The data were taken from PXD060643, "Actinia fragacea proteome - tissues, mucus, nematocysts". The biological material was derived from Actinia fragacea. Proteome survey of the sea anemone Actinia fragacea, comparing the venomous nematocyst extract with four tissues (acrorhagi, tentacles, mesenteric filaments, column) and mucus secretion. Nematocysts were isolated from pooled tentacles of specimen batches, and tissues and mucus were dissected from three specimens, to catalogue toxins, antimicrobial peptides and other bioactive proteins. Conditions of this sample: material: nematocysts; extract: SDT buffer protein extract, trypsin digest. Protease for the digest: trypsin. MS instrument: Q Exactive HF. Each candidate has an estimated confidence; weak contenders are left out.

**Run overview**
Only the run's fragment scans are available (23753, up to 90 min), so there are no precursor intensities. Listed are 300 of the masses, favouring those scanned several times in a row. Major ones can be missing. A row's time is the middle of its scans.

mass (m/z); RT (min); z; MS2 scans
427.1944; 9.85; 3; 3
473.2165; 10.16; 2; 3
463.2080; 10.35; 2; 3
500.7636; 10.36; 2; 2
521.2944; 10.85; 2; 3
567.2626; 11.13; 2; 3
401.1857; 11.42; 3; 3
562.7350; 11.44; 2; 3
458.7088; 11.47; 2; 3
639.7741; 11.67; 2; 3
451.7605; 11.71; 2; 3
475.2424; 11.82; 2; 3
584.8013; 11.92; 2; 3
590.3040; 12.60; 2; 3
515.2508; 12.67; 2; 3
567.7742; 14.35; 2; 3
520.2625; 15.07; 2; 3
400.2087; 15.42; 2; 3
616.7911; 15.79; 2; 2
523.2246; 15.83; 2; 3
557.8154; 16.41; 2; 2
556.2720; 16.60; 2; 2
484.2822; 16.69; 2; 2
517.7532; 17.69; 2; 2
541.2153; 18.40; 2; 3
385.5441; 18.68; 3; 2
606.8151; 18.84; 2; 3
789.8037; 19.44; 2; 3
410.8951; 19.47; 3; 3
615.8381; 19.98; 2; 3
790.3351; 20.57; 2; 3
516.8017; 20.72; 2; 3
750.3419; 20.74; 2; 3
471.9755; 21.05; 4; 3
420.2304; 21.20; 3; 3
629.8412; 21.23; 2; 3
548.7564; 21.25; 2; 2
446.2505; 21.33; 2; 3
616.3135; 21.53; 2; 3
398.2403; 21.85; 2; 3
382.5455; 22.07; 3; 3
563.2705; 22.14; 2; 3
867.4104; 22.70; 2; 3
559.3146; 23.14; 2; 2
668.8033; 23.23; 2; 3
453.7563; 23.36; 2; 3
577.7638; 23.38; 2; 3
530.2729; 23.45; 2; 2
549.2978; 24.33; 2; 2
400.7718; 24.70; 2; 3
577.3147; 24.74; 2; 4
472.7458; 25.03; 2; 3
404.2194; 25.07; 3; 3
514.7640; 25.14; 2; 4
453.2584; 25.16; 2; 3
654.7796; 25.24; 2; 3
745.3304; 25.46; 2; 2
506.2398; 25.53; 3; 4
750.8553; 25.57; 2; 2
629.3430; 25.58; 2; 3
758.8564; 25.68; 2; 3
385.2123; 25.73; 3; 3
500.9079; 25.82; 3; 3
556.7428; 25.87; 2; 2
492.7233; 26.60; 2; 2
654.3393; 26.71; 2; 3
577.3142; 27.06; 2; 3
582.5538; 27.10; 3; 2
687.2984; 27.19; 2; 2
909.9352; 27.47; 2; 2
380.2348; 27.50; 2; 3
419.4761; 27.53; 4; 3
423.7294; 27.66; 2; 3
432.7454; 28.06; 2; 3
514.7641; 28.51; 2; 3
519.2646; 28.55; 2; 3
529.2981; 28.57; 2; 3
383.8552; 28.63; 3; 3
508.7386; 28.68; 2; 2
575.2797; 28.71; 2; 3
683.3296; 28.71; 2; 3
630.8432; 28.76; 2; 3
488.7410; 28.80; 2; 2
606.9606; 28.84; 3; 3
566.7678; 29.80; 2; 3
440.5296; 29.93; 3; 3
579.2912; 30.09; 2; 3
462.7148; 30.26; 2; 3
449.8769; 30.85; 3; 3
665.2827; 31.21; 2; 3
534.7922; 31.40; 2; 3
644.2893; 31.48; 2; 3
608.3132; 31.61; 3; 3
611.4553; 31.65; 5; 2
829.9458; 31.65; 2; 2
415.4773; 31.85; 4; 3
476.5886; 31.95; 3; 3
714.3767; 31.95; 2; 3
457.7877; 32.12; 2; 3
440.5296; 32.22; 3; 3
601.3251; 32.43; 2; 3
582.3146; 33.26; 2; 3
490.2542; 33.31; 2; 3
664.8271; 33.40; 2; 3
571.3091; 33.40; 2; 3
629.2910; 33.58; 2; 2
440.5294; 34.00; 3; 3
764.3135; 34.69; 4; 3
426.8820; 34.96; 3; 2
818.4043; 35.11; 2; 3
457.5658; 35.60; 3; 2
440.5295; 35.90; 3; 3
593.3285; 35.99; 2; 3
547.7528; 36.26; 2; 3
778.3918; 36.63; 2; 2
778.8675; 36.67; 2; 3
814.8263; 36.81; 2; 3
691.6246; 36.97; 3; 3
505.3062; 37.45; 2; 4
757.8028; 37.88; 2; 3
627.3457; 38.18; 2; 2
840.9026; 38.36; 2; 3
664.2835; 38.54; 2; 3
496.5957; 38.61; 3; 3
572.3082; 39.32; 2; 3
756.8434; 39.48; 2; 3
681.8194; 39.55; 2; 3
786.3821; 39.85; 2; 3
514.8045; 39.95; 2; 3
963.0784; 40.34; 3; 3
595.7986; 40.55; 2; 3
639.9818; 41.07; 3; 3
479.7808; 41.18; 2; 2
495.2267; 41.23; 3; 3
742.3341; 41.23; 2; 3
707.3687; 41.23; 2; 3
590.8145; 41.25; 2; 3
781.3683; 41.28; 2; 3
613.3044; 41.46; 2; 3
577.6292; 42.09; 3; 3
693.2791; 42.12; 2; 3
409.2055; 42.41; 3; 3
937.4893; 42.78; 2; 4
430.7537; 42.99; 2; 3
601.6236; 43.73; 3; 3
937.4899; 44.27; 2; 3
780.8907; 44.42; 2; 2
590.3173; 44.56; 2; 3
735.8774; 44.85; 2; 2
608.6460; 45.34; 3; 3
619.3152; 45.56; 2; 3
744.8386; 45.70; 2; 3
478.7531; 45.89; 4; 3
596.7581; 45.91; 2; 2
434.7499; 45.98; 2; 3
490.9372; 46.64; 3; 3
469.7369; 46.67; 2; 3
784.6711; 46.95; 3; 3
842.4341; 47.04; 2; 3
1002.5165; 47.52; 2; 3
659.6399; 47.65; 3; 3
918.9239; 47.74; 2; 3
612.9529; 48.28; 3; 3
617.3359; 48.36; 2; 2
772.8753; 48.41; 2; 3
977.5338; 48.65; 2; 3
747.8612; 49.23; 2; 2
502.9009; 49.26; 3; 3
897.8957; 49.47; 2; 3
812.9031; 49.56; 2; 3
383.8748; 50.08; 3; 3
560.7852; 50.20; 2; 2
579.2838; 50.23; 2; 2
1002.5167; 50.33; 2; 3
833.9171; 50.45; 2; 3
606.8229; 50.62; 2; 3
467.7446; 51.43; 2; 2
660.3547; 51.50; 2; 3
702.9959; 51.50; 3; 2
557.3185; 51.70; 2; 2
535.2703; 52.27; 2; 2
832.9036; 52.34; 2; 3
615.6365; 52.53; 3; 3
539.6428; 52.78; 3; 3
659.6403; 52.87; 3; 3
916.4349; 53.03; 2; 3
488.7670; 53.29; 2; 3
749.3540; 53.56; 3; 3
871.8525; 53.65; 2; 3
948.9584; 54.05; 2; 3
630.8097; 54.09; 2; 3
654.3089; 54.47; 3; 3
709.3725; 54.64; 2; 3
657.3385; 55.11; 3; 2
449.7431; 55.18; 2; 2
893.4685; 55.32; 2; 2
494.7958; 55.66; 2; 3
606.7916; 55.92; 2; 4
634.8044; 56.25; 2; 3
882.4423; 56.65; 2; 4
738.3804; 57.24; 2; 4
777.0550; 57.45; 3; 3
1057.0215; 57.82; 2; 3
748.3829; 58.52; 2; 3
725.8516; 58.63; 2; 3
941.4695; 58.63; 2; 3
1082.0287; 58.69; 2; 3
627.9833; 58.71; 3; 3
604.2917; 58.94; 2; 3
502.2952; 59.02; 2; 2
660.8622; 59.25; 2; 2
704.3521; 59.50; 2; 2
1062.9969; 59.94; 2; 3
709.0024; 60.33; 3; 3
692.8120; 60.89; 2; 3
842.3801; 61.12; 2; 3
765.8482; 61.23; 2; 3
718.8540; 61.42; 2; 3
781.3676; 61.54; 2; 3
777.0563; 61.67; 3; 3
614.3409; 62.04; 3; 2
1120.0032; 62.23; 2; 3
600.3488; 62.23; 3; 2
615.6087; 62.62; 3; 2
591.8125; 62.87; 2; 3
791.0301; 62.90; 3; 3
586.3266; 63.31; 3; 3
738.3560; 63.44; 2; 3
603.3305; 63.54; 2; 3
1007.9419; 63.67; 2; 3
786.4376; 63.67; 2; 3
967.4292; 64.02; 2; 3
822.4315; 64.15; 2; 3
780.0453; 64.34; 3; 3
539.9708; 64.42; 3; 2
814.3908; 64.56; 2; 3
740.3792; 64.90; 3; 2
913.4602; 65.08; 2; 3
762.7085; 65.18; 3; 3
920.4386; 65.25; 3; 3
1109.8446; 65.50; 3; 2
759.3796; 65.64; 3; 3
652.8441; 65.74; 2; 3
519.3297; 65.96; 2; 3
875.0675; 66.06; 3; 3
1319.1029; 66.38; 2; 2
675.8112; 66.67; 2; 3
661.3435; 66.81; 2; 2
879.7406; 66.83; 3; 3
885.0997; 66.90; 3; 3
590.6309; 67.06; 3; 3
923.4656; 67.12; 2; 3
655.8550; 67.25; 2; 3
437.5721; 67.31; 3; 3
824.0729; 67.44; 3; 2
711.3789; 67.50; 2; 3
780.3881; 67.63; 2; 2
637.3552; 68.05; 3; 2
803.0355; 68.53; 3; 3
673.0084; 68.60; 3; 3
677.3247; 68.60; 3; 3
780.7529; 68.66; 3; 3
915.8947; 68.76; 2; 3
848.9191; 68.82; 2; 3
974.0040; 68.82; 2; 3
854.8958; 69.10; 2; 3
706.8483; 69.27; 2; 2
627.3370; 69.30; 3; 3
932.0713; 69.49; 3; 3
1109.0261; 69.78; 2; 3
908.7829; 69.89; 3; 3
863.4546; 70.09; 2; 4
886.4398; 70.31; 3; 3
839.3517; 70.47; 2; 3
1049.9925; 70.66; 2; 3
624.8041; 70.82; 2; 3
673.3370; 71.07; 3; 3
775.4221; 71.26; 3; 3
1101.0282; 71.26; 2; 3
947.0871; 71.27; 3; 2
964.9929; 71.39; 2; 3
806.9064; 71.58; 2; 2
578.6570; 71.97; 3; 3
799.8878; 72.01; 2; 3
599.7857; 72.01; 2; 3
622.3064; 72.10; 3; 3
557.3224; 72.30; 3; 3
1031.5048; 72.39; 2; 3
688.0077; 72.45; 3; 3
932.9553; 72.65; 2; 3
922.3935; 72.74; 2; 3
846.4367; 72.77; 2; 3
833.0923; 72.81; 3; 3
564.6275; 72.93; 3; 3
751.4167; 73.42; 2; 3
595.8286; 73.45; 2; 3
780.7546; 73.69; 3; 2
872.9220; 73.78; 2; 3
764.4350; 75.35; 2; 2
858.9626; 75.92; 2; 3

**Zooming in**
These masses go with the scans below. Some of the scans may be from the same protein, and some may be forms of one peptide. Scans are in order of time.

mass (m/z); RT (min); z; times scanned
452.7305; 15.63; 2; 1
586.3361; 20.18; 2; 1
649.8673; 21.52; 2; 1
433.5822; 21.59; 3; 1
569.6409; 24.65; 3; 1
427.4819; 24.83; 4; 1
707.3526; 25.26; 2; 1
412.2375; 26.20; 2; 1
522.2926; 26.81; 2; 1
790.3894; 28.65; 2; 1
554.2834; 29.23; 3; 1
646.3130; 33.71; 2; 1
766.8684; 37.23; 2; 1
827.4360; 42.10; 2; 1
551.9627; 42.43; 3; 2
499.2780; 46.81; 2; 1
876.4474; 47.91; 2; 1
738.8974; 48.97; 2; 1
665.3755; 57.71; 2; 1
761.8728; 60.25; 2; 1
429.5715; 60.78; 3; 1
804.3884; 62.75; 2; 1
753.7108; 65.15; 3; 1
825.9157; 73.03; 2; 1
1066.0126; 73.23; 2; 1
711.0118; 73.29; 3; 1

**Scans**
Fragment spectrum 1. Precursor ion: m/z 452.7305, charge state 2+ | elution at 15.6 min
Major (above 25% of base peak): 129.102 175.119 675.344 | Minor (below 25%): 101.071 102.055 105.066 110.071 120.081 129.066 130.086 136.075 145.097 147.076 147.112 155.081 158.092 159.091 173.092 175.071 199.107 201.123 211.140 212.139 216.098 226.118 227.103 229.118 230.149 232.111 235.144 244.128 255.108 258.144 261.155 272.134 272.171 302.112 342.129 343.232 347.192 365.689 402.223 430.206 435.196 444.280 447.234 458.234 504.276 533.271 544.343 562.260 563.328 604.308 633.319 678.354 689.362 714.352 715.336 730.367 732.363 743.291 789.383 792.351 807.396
Fragment matches:
129.102 y1-H2O
145.097 a2
147.112 y1
159.091 immonium W
130.086 y1-NH3
101.071 immonium Q
173.092 b2
102.055 immonium E
604.308 y5
732.363 y6
347.192 y3
715.336 y6-NH3
155.081 b2-H2O
533.271 y4
258.144 y2-H2O
714.352 y6-H2O
Putative peptide: TAQAWAEK
ID confidence: 0.99
Could also be: none in contention
Source protein: Cell wall protein PRY3-like isoform X1 (LOC116287116, A0A6P8HAT5, Actinia tenebrosa)
Another precursor seems to contribute: TKIDWNK [z=2] - b2 230.149, y2 261.155, b3 343.232, y3 447.234, y4 562.260, y5 675.344

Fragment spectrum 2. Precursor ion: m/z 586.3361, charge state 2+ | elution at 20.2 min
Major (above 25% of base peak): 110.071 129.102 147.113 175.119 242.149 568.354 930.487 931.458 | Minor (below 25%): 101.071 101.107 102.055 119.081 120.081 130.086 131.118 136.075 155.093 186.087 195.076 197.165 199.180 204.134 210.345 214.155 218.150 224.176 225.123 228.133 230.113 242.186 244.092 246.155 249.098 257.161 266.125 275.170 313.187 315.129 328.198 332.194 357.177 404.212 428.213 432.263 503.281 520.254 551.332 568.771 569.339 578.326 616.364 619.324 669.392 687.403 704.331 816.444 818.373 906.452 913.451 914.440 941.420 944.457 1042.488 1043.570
Fragment matches:
129.102 y1-H2O
930.487 y9
147.113 y1
275.170 y3
1043.570 y10
404.212 y4
130.086 y1-NH3
687.403 y7
503.281 y5
315.129 int. NEA
428.213 int. LNEA
816.444 y8
101.107 a1
257.161 y3-H2O
669.392 b6
218.150 y2
616.364 y6
242.186 b2
224.176 b2-H2O
357.177 int. LNE
102.055 immonium E
Putative peptide: KLNEAIVEGAK
ID confidence: 0.99
Could also be: none in contention
Source protein: Dolichyl-diphosphooligosaccharide--protein glycosyltransferase subunit 2 (LOC116290094, A0A6P8HJS3, Actinia tenebrosa)

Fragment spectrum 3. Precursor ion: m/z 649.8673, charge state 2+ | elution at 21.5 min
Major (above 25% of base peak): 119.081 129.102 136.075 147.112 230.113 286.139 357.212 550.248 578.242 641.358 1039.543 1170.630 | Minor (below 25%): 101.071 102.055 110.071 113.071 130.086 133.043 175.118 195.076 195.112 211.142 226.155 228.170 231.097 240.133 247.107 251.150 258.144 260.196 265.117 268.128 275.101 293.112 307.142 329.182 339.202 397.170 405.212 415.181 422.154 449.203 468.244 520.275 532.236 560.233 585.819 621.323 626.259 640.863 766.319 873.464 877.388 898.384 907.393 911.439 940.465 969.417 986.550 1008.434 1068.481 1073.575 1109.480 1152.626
Fragment matches:
129.102 y1-H2O
147.112 y1
1170.630 y10
1039.543 b9
641.358 precursor-NH3²⁺
130.086 y1-NH3
260.196 y2
585.819 y10²⁺
1073.575 y9
940.465 b8
226.155 b2
520.275 b9²⁺
329.182 int. SIQ
873.464 y7
101.071 immonium Q
102.055 immonium E
640.863 precursor-H2O²⁺
986.550 y8
1152.626 b10
Putative peptide: KPSIQEEQVIK
ID confidence: 0.99
Could also be: none in contention
Source protein: Dolichyl-diphosphooligosaccharide--protein glycosyltransferase subunit 2 (LOC116290094, A0A6P8HJS3, Actinia tenebrosa)

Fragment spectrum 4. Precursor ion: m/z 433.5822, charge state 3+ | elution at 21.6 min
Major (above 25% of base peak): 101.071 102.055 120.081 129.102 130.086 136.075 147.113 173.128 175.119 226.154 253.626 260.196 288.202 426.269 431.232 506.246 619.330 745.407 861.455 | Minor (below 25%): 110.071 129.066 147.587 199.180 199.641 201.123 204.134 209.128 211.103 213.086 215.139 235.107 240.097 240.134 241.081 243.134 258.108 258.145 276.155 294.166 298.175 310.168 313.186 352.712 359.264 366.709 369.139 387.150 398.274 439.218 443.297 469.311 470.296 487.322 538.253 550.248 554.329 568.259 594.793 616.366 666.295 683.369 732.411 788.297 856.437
Same neutral mass as scan 3, in a different charge state and at about the same time. The peaks in common include that scan's b2, y1 and y2.
Fragment matches:
129.102 y1-H2O
147.113 y1
130.086 y1-NH3
102.055 immonium E
426.269 b4
226.154 b2
101.071 immonium Q
260.196 y2
745.407 y6
616.366 y5
554.329 b5
487.322 y4
369.139 int. QEE-H2O
313.186 b3
398.274 a4
359.264 y3
470.296 y4-NH3
387.150 int. QEE
298.175 int. PSI
683.369 b6
209.128 b2-NH3
856.437 y7-NH3
469.311 y4-H2O
Putative peptide: KPSIQEEQVIK
ID confidence: 0.99
Could also be: none in contention
Source protein: Dolichyl-diphosphooligosaccharide--protein glycosyltransferase subunit 2 (LOC116290094, A0A6P8HJS3, Actinia tenebrosa)

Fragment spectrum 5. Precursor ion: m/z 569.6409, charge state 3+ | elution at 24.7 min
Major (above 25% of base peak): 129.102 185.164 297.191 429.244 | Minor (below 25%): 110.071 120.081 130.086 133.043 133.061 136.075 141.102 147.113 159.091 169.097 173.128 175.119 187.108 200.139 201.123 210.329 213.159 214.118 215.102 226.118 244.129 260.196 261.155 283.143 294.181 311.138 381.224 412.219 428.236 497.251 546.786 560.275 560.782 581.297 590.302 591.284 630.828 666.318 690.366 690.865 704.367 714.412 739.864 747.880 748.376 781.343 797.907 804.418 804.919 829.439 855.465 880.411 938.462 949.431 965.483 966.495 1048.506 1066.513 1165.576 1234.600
Fragment matches:
129.102 y1-H2O
581.297 y10-H2O²⁺
110.071 immonium H
147.113 y1
590.302 y10²⁺
187.108 a2
215.102 b2
130.086 y1-NH3
690.865 y12²⁺ iso1
690.366 y12²⁺
804.919 y14²⁺ iso1
804.418 y14²⁺
Putative peptide: VDLSLVDKEHSHTVK
ID confidence: 0.90
Could also be: none in contention
Source protein: Dolichyl-diphosphooligosaccharide--protein glycosyltransferase subunit 2 (LOC116290094, A0A6P8HJS3, Actinia tenebrosa)

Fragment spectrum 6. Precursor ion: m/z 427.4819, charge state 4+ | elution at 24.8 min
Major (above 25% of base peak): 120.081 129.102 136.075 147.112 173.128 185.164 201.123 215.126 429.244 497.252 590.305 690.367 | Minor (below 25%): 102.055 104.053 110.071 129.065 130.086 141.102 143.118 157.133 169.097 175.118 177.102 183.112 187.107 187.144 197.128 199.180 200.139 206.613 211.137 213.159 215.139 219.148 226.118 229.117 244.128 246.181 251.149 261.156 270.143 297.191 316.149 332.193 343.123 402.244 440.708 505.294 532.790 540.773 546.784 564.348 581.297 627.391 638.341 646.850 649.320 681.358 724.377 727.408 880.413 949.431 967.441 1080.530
Same neutral mass as scan 5, in a different charge state and at about the same time. Recurring here: that scan's y1, y10²⁺ and y12²⁺.
Fragment matches:
129.102 y1-H2O
147.112 y1
590.305 y10²⁺
690.367 y12²⁺
581.297 y10-H2O²⁺
110.071 immonium H
130.086 y1-NH3
102.055 immonium E
187.107 a2
246.181 y2
681.358 y12-H2O²⁺
646.850 y11²⁺
540.773 y9²⁺
638.341 y11-NH3²⁺
Putative peptide: VDLSLVDKEHSHTVK
ID confidence: 0.90
Could also be: none in contention
Source protein: Dolichyl-diphosphooligosaccharide--protein glycosyltransferase subunit 2 (LOC116290094, A0A6P8HJS3, Actinia tenebrosa)

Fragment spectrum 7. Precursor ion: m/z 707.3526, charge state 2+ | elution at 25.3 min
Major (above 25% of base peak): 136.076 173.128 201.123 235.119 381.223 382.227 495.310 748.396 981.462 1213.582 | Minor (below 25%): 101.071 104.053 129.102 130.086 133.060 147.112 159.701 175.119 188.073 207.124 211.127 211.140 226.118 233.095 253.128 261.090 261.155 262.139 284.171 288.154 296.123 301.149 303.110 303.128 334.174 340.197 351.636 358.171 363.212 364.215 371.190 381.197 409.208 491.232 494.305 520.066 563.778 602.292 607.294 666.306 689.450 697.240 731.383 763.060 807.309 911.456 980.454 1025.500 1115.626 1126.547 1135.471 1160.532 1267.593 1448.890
Fragment matches:
173.128 a2
748.396 y6
201.123 b2
136.076 immonium Y
1213.582 y10
129.102 y1-H2O
911.456 y7
1025.500 y8
147.112 y1
340.197 int. PNK
262.139 y2
1126.547 y9
130.086 y1-NH3
607.294 y10²⁺
288.154 b3
1267.593 b11
409.208 y3
371.190 b4-H2O
563.778 y9²⁺
666.306 b6
602.292 int. PNKFD
303.128 int. STN
Putative peptide: SLSTNYPNKFDK
ID confidence: 0.99
Could also be: none in contention
Source protein: Dolichyl-diphosphooligosaccharide--protein glycosyltransferase subunit 2 (LOC116290094, A0A6P8HJS3, Actinia tenebrosa)

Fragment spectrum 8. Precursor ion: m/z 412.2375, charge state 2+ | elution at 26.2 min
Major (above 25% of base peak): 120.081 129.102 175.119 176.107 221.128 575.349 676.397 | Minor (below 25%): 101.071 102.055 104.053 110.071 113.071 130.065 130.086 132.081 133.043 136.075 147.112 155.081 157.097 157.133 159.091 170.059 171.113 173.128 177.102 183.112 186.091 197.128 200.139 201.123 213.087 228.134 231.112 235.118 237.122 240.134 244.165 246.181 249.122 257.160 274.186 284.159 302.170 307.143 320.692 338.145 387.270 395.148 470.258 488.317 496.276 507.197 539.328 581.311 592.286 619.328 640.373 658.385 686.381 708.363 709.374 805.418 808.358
Fragment matches:
120.081 immonium F
575.349 y5
676.397 y6
221.128 a2
175.119 y1
488.317 y4
231.112 b2-H2O
249.122 b2
387.270 y3
257.160 y2-NH3
274.186 y2
302.170 int. STL
658.385 y6-H2O
284.159 int. STL-H2O
Putative peptide: FTSTLVR
ID confidence: 0.99
Could also be: none in contention
Source protein: Uncharacterized protein LOC116306096 (LOC116306096, A0A6P8IX92, Actinia tenebrosa)

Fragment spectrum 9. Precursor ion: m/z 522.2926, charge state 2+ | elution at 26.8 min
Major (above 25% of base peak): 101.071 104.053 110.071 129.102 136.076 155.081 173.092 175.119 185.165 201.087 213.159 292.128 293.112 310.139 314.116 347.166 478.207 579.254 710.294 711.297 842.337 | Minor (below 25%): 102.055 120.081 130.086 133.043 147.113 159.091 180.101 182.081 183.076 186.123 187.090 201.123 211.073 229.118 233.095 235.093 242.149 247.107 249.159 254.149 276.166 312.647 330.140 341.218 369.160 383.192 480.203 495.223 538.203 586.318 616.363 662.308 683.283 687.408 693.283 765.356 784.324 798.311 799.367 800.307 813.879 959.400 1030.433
Relative to scan 2, the neutral mass is about 128.09 Da lighter. The peaks in common include scan 2's y1, y6 and y7.
Fragment matches:
129.102 y1-H2O
147.113 y1
201.123 y2-NH3
687.408 y7
102.055 immonium E
130.086 y1-NH3
616.363 y6
Putative peptide: LNEAIVEGAK
ID confidence: 0.90
Could also be: none in contention
Source protein: Dolichyl-diphosphooligosaccharide--protein glycosyltransferase subunit 2 (LOC116290094, A0A6P8HJS3, Actinia tenebrosa)

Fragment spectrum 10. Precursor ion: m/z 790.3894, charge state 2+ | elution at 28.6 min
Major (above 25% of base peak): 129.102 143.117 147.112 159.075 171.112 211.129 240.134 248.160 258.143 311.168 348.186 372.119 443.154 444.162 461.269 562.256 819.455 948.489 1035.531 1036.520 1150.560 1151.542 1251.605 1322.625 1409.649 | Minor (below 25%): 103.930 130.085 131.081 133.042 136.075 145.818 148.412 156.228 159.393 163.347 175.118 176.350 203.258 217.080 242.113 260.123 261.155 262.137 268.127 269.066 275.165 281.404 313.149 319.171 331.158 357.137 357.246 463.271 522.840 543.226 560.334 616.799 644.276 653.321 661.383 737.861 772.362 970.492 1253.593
Fragment matches:
143.117 a2
171.112 b2
348.186 y3
461.269 y4
819.455 y8
1150.560 y11
1251.605 y12
1035.531 y10
240.134 b3-H2O
129.102 y1-H2O
311.168 b4-H2O
258.143 b3
1409.649 y14
159.075 int. SA
948.489 y9
147.112 y1
1322.625 y13
217.080 int. TD
560.334 y5
260.123 int. SAT
331.158 y3-NH3
661.383 y6
131.081 int. SA-CO
653.321 y13-NH3²⁺
261.155 y2
242.113 int. SAT-H2O
130.085 y1-NH3
Putative peptide: AVSATDSEGTTVLSNK
ID confidence: 0.99
Could also be: none in contention
Source protein: Dolichyl-diphosphooligosaccharide--protein glycosyltransferase subunit 2 (LOC116290094, A0A6P8HJS3, Actinia tenebrosa)

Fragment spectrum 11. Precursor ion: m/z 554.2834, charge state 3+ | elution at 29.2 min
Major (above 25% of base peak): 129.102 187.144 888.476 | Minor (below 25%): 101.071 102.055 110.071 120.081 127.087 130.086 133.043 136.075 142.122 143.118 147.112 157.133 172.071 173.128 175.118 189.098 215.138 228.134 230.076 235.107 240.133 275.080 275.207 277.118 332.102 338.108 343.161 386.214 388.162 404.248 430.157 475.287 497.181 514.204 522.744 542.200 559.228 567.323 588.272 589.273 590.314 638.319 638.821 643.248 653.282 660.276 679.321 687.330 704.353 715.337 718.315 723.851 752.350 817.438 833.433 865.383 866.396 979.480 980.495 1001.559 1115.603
Fragment matches:
187.144 a2
129.102 y1-H2O
888.476 y8
817.438 y7
215.138 b2
704.353 y6
147.112 y1
723.851 y13²⁺
133.043 immonium C(cam)
275.080 int. NC[Carbamidomethyl]
275.207 y2
1001.559 y9
475.287 y4
1115.603 y10
130.086 y1-NH3
332.102 int. GNC[Carbamidomethyl]
590.314 y5
172.071 int. GN
660.276 b6
715.337 y13-NH3²⁺
388.162 int. C[Carbamidomethyl]NL
638.821 y11²⁺ iso1
687.330 y6-NH3
638.319 y11²⁺
643.248 b6-NH3
404.248 y3
102.055 immonium E
430.157 int. NDAE
230.076 int. ND
228.134 int. NL
343.161 int. LND
Putative peptide: TLGNC[Carbamidomethyl]NLALNDAEKK
ID confidence: 0.99
Could also be: none in contention
Source protein: Dolichyl-diphosphooligosaccharide--protein glycosyltransferase subunit 2 (LOC116290094, A0A6P8HJS3, Actinia tenebrosa)

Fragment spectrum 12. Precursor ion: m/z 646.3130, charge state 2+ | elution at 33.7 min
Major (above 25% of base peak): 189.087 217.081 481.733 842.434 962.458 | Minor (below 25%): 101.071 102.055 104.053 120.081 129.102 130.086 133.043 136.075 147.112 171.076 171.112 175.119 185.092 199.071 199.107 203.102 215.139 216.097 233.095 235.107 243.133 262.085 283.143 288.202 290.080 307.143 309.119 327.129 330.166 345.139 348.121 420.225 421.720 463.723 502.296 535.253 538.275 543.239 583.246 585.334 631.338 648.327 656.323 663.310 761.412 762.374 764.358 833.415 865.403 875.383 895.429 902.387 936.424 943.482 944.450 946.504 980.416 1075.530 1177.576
Fragment matches:
217.081 b2
962.458 y8
481.733 y8²⁺
189.087 a2
764.358 y6
865.403 y7
129.102 y1-H2O
327.129 int. TQD-H2O
101.071 immonium Q
147.112 y1
130.086 y1-NH3
543.239 int. PTTQD
171.112 int. PT-CO
199.107 int. PT
307.143 y2
215.139 int. EI-CO
535.253 y4
420.225 y3
243.133 int. EI
944.450 y8-H2O
330.166 b3
133.043 immonium C(cam)
199.071 b2-H2O
656.323 int. PTTQDL
185.092 int. TT-H2O
663.310 y5
345.139 int. TQD
102.055 immonium E
538.275 y9²⁺
203.102 int. TT
Putative peptide: SEIPTTQDLC[Carbamidomethyl]K
ID confidence: 0.99
Could also be: none in contention
Source protein: Dolichyl-diphosphooligosaccharide--protein glycosyltransferase subunit 2 (LOC116290094, A0A6P8HJS3, Actinia tenebrosa)

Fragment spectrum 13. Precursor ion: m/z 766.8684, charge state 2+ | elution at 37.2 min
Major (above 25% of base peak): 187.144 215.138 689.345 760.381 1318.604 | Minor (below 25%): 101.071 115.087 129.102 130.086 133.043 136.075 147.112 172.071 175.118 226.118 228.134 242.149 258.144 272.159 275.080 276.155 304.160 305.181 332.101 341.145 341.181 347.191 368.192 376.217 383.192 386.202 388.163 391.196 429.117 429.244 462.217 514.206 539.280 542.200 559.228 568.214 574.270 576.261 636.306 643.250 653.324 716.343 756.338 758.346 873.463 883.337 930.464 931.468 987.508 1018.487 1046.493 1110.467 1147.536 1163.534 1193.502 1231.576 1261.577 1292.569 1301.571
Against scan 11, the neutral mass is about 128.11 Da lighter. Shared peaks include that scan's b2 and y1. Moved by the same mass: that scan's y5 to 462.217 (y4 here), y6 to 576.261 (y5 here), y7 to 689.345 (y6 here), y8 to 760.381 (y7 here), y9 to 873.463 (y8 here).
Fragment matches:
187.144 a2
760.381 y7
1318.604 y12
689.345 y6
215.138 b2
576.261 y5
987.508 y9
873.463 y8
1147.536 y10
147.112 y1
462.217 y4
347.191 y3
129.102 y1-H2O
228.134 int. NL
133.043 immonium C(cam)
1301.571 y12-NH3
276.155 y2
386.202 b4
275.080 int. NC[Carbamidomethyl]
272.159 b3
559.228 y5-NH3
332.101 int. GNC[Carbamidomethyl]
1261.577 y11
130.086 y1-NH3
172.071 int. GN
258.144 y2-H2O
756.338 b7-NH3
574.270 y10²⁺
643.250 b6-NH3
388.163 int. C[Carbamidomethyl]NL
368.192 b4-H2O
716.343 y13²⁺
Putative peptide: TLGNC[Carbamidomethyl]NLALNDAEK
ID confidence: 0.90
Could also be: none in contention
Source protein: Dolichyl-diphosphooligosaccharide--protein glycosyltransferase subunit 2 (LOC116290094, A0A6P8HJS3, Actinia tenebrosa)

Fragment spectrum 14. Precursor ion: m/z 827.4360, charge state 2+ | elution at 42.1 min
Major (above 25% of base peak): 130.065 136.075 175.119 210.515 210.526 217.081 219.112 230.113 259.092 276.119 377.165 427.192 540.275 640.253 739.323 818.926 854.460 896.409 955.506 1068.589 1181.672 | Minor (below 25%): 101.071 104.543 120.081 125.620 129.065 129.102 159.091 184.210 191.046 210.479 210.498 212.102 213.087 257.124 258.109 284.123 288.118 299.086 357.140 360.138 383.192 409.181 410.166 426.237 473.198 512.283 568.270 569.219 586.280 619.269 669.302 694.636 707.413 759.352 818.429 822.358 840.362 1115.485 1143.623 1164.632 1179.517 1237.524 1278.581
Fragment matches:
854.460 y7
955.506 y8
1068.589 y9
818.926 precursor-NH3²⁺
1181.672 y10
217.081 b2
175.119 y1
818.429 precursor-H2O²⁺
258.109 int. EAG
120.081 immonium F
586.280 b6
257.124 int. AGQ
101.071 immonium Q
473.198 b5
568.270 b6-H2O
288.118 b3
Putative peptide: SEAGQLLTPHQAFVR
ID confidence: 0.99
Could also be: none in contention
Source protein: Dolichyl-diphosphooligosaccharide--protein glycosyltransferase subunit 2 (LOC116290094, A0A6P8HJS3, Actinia tenebrosa)

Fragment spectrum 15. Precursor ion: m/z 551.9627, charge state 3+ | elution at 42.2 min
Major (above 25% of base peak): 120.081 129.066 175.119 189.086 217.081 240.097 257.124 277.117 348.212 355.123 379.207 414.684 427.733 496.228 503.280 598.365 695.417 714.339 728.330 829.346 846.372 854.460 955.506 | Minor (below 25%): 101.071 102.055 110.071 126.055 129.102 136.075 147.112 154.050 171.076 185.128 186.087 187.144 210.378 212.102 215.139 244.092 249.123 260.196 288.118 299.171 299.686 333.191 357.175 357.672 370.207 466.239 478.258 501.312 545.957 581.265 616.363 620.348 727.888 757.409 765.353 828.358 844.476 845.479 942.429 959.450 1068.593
Same neutral mass as scan 14, in a different charge state and at about the same time. Shared peaks include scan 14's b2, b3, y1, y7, y8 and y9.
Fragment matches:
854.460 y7
189.086 a2
217.081 b2
955.506 y8
120.081 immonium F
427.733 y7²⁺
175.119 y1
379.207 y6²⁺
257.124 int. AGQ
101.071 immonium Q
1068.593 y9
620.348 y5
545.957 precursor-H2O³⁺
102.055 immonium E
299.171 int. GQL
757.409 y6
370.207 int. AGQL
288.118 b3
110.071 immonium H
478.258 y8²⁺
Putative peptide: SEAGQLLTPHQAFVR
ID confidence: 0.99
Could also be: none in contention
Source protein: Dolichyl-diphosphooligosaccharide--protein glycosyltransferase subunit 2 (LOC116290094, A0A6P8HJS3, Actinia tenebrosa)

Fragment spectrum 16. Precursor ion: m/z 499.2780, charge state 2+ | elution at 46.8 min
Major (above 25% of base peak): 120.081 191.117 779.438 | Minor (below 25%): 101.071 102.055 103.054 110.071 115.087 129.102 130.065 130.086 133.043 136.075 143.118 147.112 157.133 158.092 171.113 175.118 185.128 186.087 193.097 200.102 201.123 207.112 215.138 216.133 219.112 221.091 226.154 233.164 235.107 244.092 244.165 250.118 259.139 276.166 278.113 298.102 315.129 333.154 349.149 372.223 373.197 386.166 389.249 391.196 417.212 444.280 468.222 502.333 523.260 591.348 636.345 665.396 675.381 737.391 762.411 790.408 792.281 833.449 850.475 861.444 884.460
Fragment matches:
120.081 immonium F
779.438 y6
191.117 a2
502.333 y4
850.475 y7
219.112 b2
665.396 y5
389.249 y3
136.075 immonium Y
175.118 y1
333.154 b3
762.411 y6-NH3
833.449 y7-NH3
276.166 y2
250.118 int. NY-CO
391.196 int. NYL
278.113 int. NY
259.139 y2-NH3
186.087 int. AN
215.138 int. LT
372.223 y3-NH3
349.149 int. ANY
158.092 y1-NH3
Putative peptide: FANYLLTR
ID confidence: 0.99
Could also be: none in contention
Source protein: Dolichyl-diphosphooligosaccharide--protein glycosyltransferase subunit 2 (LOC116290094, A0A6P8HJS3, Actinia tenebrosa)

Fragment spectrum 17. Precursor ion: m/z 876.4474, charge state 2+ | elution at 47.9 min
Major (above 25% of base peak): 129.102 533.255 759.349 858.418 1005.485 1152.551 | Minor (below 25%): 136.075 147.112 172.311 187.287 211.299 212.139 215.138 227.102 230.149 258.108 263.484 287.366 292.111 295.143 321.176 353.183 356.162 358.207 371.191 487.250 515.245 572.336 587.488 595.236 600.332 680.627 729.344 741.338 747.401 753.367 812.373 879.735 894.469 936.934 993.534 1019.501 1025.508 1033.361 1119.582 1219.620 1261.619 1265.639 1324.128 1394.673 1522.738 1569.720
Fragment matches:
759.349 y7
533.255 y5
1152.551 y10
129.102 y1-H2O
1005.485 y9
858.418 y8
230.149 b2
1265.639 y11
993.534 b8
358.207 b3
600.332 b5
487.250 b4
321.176 y3
258.108 int. QE
1522.738 y13
1394.673 y12
741.338 y7-H2O
212.139 b2-H2O
747.401 b6
515.245 y5-H2O
371.191 int. QEI
894.469 b7
147.112 y1
295.143 int. FF
572.336 a5
227.102 int. PE
353.183 int. QEI-H2O
Putative peptide: TKQEIFFVPEPDSSK
ID confidence: 0.99
Could also be: none in contention
Source protein: Dolichyl-diphosphooligosaccharide--protein glycosyltransferase subunit 2 (LOC116290094, A0A6P8HJS3, Actinia tenebrosa)

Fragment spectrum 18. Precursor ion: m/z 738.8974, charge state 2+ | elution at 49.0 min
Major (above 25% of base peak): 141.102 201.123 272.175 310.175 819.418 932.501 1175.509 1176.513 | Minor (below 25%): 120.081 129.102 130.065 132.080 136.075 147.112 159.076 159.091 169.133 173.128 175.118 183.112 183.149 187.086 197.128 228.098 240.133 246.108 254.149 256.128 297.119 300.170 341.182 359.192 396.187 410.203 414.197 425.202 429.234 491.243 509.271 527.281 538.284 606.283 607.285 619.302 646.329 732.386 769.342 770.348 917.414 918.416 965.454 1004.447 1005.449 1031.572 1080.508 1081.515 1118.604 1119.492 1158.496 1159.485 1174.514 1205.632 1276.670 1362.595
Fragment matches:
932.501 y8
819.418 y7
201.123 b2
173.128 a2
1031.572 y9
1118.604 y10
1205.632 y11
183.112 b2-H2O
732.386 y6
619.302 y5
491.243 y4
254.149 b3-H2O
359.192 b4
527.281 b6-H2O
129.102 y1-H2O
1276.670 y12
147.112 y1
341.182 b4-H2O
228.098 int. SAS-H2O
246.108 int. SAS
Putative peptide: LSASSVLSLQDQTK
ID confidence: 0.99
Could also be: none in contention
Source protein: Dolichyl-diphosphooligosaccharide--protein glycosyltransferase subunit 2 (LOC116290094, A0A6P8HJS3, Actinia tenebrosa)

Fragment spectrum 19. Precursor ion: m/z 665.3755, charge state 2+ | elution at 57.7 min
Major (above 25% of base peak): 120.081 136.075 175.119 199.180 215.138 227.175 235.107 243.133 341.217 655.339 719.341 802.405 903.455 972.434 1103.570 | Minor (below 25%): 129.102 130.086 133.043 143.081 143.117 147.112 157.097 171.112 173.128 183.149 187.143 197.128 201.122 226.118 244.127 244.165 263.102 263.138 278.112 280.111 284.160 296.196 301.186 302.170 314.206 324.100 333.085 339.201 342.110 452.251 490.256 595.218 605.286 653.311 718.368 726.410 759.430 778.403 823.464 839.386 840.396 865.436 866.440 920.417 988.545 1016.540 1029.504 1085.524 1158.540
Fragment matches:
341.217 y3
199.180 a2
1103.570 y10
120.081 immonium F
903.455 y8
227.175 b2
655.339 y6
802.405 y7
129.102 y1-H2O
314.206 b3
147.112 y1
296.196 b3-H2O
244.165 y2
1016.540 y9
130.086 y1-NH3
302.170 int. SLT
452.251 y4-NH3
284.160 int. SLT-H2O
Putative peptide: LLSLTFGEQPPK
ID confidence: 0.99
Could also be: none in contention
Source protein: Dolichyl-diphosphooligosaccharide--protein glycosyltransferase subunit 2 (LOC116290094, A0A6P8HJS3, Actinia tenebrosa)

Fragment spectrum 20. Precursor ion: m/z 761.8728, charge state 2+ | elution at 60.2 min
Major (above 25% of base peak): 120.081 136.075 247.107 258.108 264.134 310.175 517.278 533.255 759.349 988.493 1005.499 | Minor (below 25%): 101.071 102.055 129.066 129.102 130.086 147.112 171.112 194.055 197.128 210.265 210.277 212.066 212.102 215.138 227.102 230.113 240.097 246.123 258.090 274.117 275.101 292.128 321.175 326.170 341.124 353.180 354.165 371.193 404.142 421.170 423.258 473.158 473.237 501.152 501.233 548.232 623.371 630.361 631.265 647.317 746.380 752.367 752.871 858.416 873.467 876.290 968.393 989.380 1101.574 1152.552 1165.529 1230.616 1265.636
Against scan 17, this peptide measures about 229.15 Da lighter. Recurring here: scan 17's y1, y3, y5, y7, y8, y10 and y11. Moved by the same mass: scan 17's b4 to 258.108 (b2 here), b5 to 371.193 (b3 here).
Fragment matches:
759.349 y7
533.255 y5
120.081 immonium F
258.108 b2
752.871 precursor-H2O²⁺
147.112 y1
858.416 y8
1152.552 y10
102.055 immonium E
371.193 b3
354.165 b3-NH3
129.102 y1-H2O
240.097 b2-H2O
501.233 b4-NH3
230.113 a2
101.071 a1
130.086 y1-NH3
197.128 int. VP
1265.636 y11
353.180 b3-H2O
326.170 int. VPE
227.102 int. PE
473.237 int. FVPE
746.380 b6-H2O
647.317 b5-H2O
321.175 y3
Putative peptide: QEIFFVPEPDSSK
ID confidence: 0.99
Could also be: none in contention
Source protein: Dolichyl-diphosphooligosaccharide--protein glycosyltransferase subunit 2 (LOC116290094, A0A6P8HJS3, Actinia tenebrosa)

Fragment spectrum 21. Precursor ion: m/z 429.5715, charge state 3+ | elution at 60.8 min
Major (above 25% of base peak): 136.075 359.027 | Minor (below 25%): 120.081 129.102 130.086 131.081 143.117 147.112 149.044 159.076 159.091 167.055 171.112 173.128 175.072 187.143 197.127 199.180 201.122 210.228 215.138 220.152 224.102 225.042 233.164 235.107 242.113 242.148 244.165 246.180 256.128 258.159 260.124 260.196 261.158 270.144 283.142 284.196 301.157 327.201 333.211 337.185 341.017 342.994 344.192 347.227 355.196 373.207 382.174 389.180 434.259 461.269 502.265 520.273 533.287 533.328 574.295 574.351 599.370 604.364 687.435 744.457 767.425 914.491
Fragment matches:
136.075 immonium Y
120.081 immonium F
434.259 y4
533.328 y5
604.364 y6
147.112 y1
129.102 y1-H2O
242.113 b3-H2O
347.227 y3
260.196 y2
767.425 y7
355.196 b4-H2O
382.174 int. FYA
260.124 b3
914.491 y8
130.086 y1-NH3
502.265 b5-H2O
373.207 b4
131.081 a2
159.076 b2
520.273 b5
258.159 y5-H2O²⁺
Putative peptide: ASTIFYAVSSLK
ID confidence: 0.99
Could also be: none in contention
Source protein: Dolichyl-diphosphooligosaccharide--protein glycosyltransferase subunit 2 (LOC116290094, A0A6P8HJS3, Actinia tenebrosa)

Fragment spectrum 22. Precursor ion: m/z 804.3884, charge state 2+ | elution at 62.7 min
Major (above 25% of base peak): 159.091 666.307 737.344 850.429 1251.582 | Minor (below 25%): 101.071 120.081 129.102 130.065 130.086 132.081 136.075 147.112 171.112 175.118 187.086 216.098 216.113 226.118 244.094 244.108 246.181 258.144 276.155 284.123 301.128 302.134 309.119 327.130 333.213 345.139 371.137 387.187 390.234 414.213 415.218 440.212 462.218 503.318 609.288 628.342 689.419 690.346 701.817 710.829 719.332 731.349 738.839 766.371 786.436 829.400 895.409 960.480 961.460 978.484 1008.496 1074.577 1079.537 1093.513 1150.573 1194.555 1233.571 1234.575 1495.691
Fragment matches:
159.091 immonium W
666.307 y6
737.344 y7
1251.582 y12
850.429 y8
1093.513 y10
462.218 y4
244.108 int. GW
101.071 immonium Q
1194.555 y11
978.484 y9
276.155 y2
961.460 y9-NH3
327.130 int. TDQ-H2O
147.112 y1
609.288 y5
129.102 y1-H2O
258.144 y2-H2O
171.112 b2
301.128 int. GWG
1234.575 y12-H2O iso1
244.094 int. DQ
738.839 y14-H2O²⁺
216.113 int. GW-CO
345.139 int. TDQ
1233.571 y12-H2O
387.187 y3-H2O
120.081 immonium F
414.213 b4
719.332 y13²⁺
960.480 y9-H2O
130.086 y1-NH3
216.098 int. DQ-CO
Putative peptide: IGWGTDQLAGFGEEK
ID confidence: 0.99
Could also be: none in contention
Source protein: Immediate early response 3-interacting protein 1 (LOC116307934, A0A6P8J2C9, Actinia tenebrosa)

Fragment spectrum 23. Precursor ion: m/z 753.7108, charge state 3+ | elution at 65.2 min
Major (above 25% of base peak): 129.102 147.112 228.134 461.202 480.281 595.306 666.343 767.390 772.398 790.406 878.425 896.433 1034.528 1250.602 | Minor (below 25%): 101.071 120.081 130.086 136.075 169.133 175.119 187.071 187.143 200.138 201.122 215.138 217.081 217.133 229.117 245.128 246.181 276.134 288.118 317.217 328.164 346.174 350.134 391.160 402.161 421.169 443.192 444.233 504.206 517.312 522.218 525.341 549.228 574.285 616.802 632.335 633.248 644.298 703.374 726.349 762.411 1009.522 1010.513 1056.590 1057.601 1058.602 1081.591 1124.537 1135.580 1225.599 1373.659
Fragment matches:
790.406 b7
896.433 y8
767.390 y7
129.102 y1-H2O
1250.602 b11
666.343 y6
772.398 b7-H2O
461.202 int. PFTD
480.281 y4
147.112 y1
878.425 y8-H2O
595.306 y5
1034.528 b9
1009.522 y9
1124.537 y10
1225.599 y11
246.181 y2
120.081 immonium F
201.122 int. DL-CO
136.075 immonium Y
217.133 int. PF-CO
317.217 y3
217.081 int. TD
130.086 y1-NH3
245.128 int. PF
632.335 b5
703.374 b6
350.134 int. ADY
328.164 int. PFT-H2O
276.134 int. FQ
616.802 b11-H2O²⁺
421.169 int. ADYA
346.174 int. PFT
229.117 int. DL
444.233 b8²⁺
402.161 int. QDAS
762.411 a7
1135.580 b10
726.349 y13-H2O²⁺
391.160 int. FQD
187.071 int. DA
517.312 b4
574.285 int. PFTDL
288.118 int. TAD
101.071 immonium Q
Putative peptide: KIFQDASPFTDLETADYAVK
ID confidence: 0.99
Could also be: none in contention
Source protein: Dolichyl-diphosphooligosaccharide--protein glycosyltransferase subunit 2 (LOC116290094, A0A6P8HJS3, Actinia tenebrosa)

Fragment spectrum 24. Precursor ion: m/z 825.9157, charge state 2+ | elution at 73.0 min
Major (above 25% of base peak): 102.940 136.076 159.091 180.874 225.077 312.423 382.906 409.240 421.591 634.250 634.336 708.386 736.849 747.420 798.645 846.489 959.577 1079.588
Fragment matches:
846.489 y8
747.420 y7
634.336 y6
959.577 y9
Putative peptide: AGADDDFIVITSELGK
ID confidence: 0.90
Could also be: none in contention
Source protein: Dolichyl-diphosphooligosaccharide--protein glycosyltransferase subunit 2 (LOC116290094, A0A6P8HJS3, Actinia tenebrosa)

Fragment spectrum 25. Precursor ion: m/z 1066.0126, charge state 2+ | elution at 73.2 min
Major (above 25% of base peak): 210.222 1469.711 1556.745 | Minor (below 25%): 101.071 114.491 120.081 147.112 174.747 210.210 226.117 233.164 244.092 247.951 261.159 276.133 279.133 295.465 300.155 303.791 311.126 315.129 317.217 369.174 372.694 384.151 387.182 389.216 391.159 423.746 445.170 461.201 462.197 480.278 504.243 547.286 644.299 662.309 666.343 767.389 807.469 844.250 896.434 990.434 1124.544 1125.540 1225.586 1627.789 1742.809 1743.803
Compared with scan 23, the neutral mass is about 128.10 Da lighter. Recurring here: that scan's y1, y3, y4, y6, y7, y8, y10 and y11. Moved by the same mass: scan 23's b4 to 389.216 (b3 here), b5 to 504.243 (b4 here), b7 to 662.309 (b6 here).
Fragment matches:
1469.711 y13
1556.745 y14
391.159 int. FQD
276.133 int. FQ
462.197 int. FQDA
504.243 b4
233.164 a2
767.389 y7
244.092 int. QD
261.159 b2
315.129 int. QDA
101.071 immonium Q
120.081 immonium F
1225.586 y11
480.278 y4
666.343 y6
896.434 y8
1125.540 y10 iso1
1124.544 y10
461.201 int. PFTD
1627.789 y15
662.309 b6
317.217 y3
1742.809 y16
389.216 b3
644.299 b6-H2O
147.112 y1
Putative peptide: IFQDASPFTDLETADYAVK
ID confidence: 0.99
Could also be: none in contention
Source protein: Dolichyl-diphosphooligosaccharide--protein glycosyltransferase subunit 2 (LOC116290094, A0A6P8HJS3, Actinia tenebrosa)

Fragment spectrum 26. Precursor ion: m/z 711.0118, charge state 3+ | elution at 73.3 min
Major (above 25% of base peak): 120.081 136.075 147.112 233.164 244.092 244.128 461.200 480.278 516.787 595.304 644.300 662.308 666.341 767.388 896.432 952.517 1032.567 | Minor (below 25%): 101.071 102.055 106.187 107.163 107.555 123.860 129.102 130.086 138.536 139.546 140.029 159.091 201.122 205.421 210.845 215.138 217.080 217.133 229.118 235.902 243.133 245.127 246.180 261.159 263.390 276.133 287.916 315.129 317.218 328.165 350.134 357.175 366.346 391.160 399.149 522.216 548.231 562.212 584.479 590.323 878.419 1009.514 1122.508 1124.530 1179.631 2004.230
Same neutral mass as scan 25, at another charge and at about the same time. The peaks in common include that scan's b6, y1, y3, y4, y6, y7, y8 and y10.
Fragment matches:
120.081 immonium F
767.388 y7
896.432 y8
233.164 a2
461.200 int. PFTD
244.092 int. QD
666.341 y6
136.075 immonium Y
644.300 b6-H2O
147.112 y1
480.278 y4
662.308 b6
595.304 y5
217.133 int. PF-CO
261.159 b2
245.127 int. PF
246.180 y2
201.122 int. DL-CO
1009.514 y9
229.118 int. DL
317.218 y3
276.133 int. FQ
130.086 y1-NH3
315.129 int. QDA
878.419 y8-H2O
1122.508 b10
1124.530 y10
102.055 immonium E
350.134 int. ADY
101.071 immonium Q
129.102 y1-H2O
217.080 int. TD
243.133 int. LE
391.160 int. FQD
215.138 int. LE-CO
Putative peptide: IFQDASPFTDLETADYAVK
ID confidence: 0.99
Could also be: none in contention
Source protein: Dolichyl-diphosphooligosaccharide--protein glycosyltransferase subunit 2 (LOC116290094, A0A6P8HJS3, Actinia tenebrosa)

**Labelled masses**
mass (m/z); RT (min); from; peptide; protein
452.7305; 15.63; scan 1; TAQAWAEK; Cell wall protein PRY3-like isoform X1 (A0A6P8HAT5)
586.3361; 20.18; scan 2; KLNEAIVEGAK; Dolichyl-diphosphooligosaccharide--protein glycosyltransferase subunit 2 (A0A6P8HJS3)
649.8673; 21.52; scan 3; KPSIQEEQVIK; Dolichyl-diphosphooligosaccharide--protein glycosyltransferase subunit 2 (A0A6P8HJS3)
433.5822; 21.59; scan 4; KPSIQEEQVIK; Dolichyl-diphosphooligosaccharide--protein glycosyltransferase subunit 2 (A0A6P8HJS3)
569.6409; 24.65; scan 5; VDLSLVDKEHSHTVK; Dolichyl-diphosphooligosaccharide--protein glycosyltransferase subunit 2 (A0A6P8HJS3)
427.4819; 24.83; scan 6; VDLSLVDKEHSHTVK; Dolichyl-diphosphooligosaccharide--protein glycosyltransferase subunit 2 (A0A6P8HJS3)
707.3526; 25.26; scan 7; SLSTNYPNKFDK; Dolichyl-diphosphooligosaccharide--protein glycosyltransferase subunit 2 (A0A6P8HJS3)
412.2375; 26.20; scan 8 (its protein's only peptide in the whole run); FTSTLVR; Uncharacterized protein LOC116306096 (A0A6P8IX92) (rests on one peptide)
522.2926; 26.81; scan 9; LNEAIVEGAK; Dolichyl-diphosphooligosaccharide--protein glycosyltransferase subunit 2 (A0A6P8HJS3)
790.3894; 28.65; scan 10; AVSATDSEGTTVLSNK; Dolichyl-diphosphooligosaccharide--protein glycosyltransferase subunit 2 (A0A6P8HJS3)
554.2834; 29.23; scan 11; TLGNC[Carbamidomethyl]NLALNDAEKK; Dolichyl-diphosphooligosaccharide--protein glycosyltransferase subunit 2 (A0A6P8HJS3)
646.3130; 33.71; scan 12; SEIPTTQDLC[Carbamidomethyl]K; Dolichyl-diphosphooligosaccharide--protein glycosyltransferase subunit 2 (A0A6P8HJS3)
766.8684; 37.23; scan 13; TLGNC[Carbamidomethyl]NLALNDAEK; Dolichyl-diphosphooligosaccharide--protein glycosyltransferase subunit 2 (A0A6P8HJS3)
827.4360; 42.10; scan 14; SEAGQLLTPHQAFVR; Dolichyl-diphosphooligosaccharide--protein glycosyltransferase subunit 2 (A0A6P8HJS3)
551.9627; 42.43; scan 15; SEAGQLLTPHQAFVR; Dolichyl-diphosphooligosaccharide--protein glycosyltransferase subunit 2 (A0A6P8HJS3)
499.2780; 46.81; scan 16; FANYLLTR; Dolichyl-diphosphooligosaccharide--protein glycosyltransferase subunit 2 (A0A6P8HJS3)
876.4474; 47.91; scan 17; TKQEIFFVPEPDSSK; Dolichyl-diphosphooligosaccharide--protein glycosyltransferase subunit 2 (A0A6P8HJS3)
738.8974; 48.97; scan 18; LSASSVLSLQDQTK; Dolichyl-diphosphooligosaccharide--protein glycosyltransferase subunit 2 (A0A6P8HJS3)
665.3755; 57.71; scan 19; LLSLTFGEQPPK; Dolichyl-diphosphooligosaccharide--protein glycosyltransferase subunit 2 (A0A6P8HJS3)
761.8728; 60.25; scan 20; QEIFFVPEPDSSK; Dolichyl-diphosphooligosaccharide--protein glycosyltransferase subunit 2 (A0A6P8HJS3)
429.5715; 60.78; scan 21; ASTIFYAVSSLK; Dolichyl-diphosphooligosaccharide--protein glycosyltransferase subunit 2 (A0A6P8HJS3)
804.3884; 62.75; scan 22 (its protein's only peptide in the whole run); IGWGTDQLAGFGEEK; Immediate early response 3-interacting protein 1 (A0A6P8J2C9) (rests on one peptide)
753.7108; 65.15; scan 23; KIFQDASPFTDLETADYAVK; Dolichyl-diphosphooligosaccharide--protein glycosyltransferase subunit 2 (A0A6P8HJS3)
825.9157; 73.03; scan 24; AGADDDFIVITSELGK; Dolichyl-diphosphooligosaccharide--protein glycosyltransferase subunit 2 (A0A6P8HJS3)
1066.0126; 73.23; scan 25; IFQDASPFTDLETADYAVK; Dolichyl-diphosphooligosaccharide--protein glycosyltransferase subunit 2 (A0A6P8HJS3)
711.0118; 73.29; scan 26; IFQDASPFTDLETADYAVK; Dolichyl-diphosphooligosaccharide--protein glycosyltransferase subunit 2 (A0A6P8HJS3)

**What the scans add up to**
- Scans 2, 3, 4, 5, 6, 7, 9, 10, 11, 12, 13, 14, 15, 16, 17, 18, 19, 20, 21, 23, 24, 25 and 26: 19 peptides of Dolichyl-diphosphooligosaccharide--protein glycosyltransferase subunit 2 (LOC116290094, A0A6P8HJS3, Actinia tenebrosa). These scans cover residues 21-34, 37-56, 63-73, 96-132, 225-243, 307-322, 326-341, 399-425, 443-457, 463-477 and 521-532 of its 652 residues.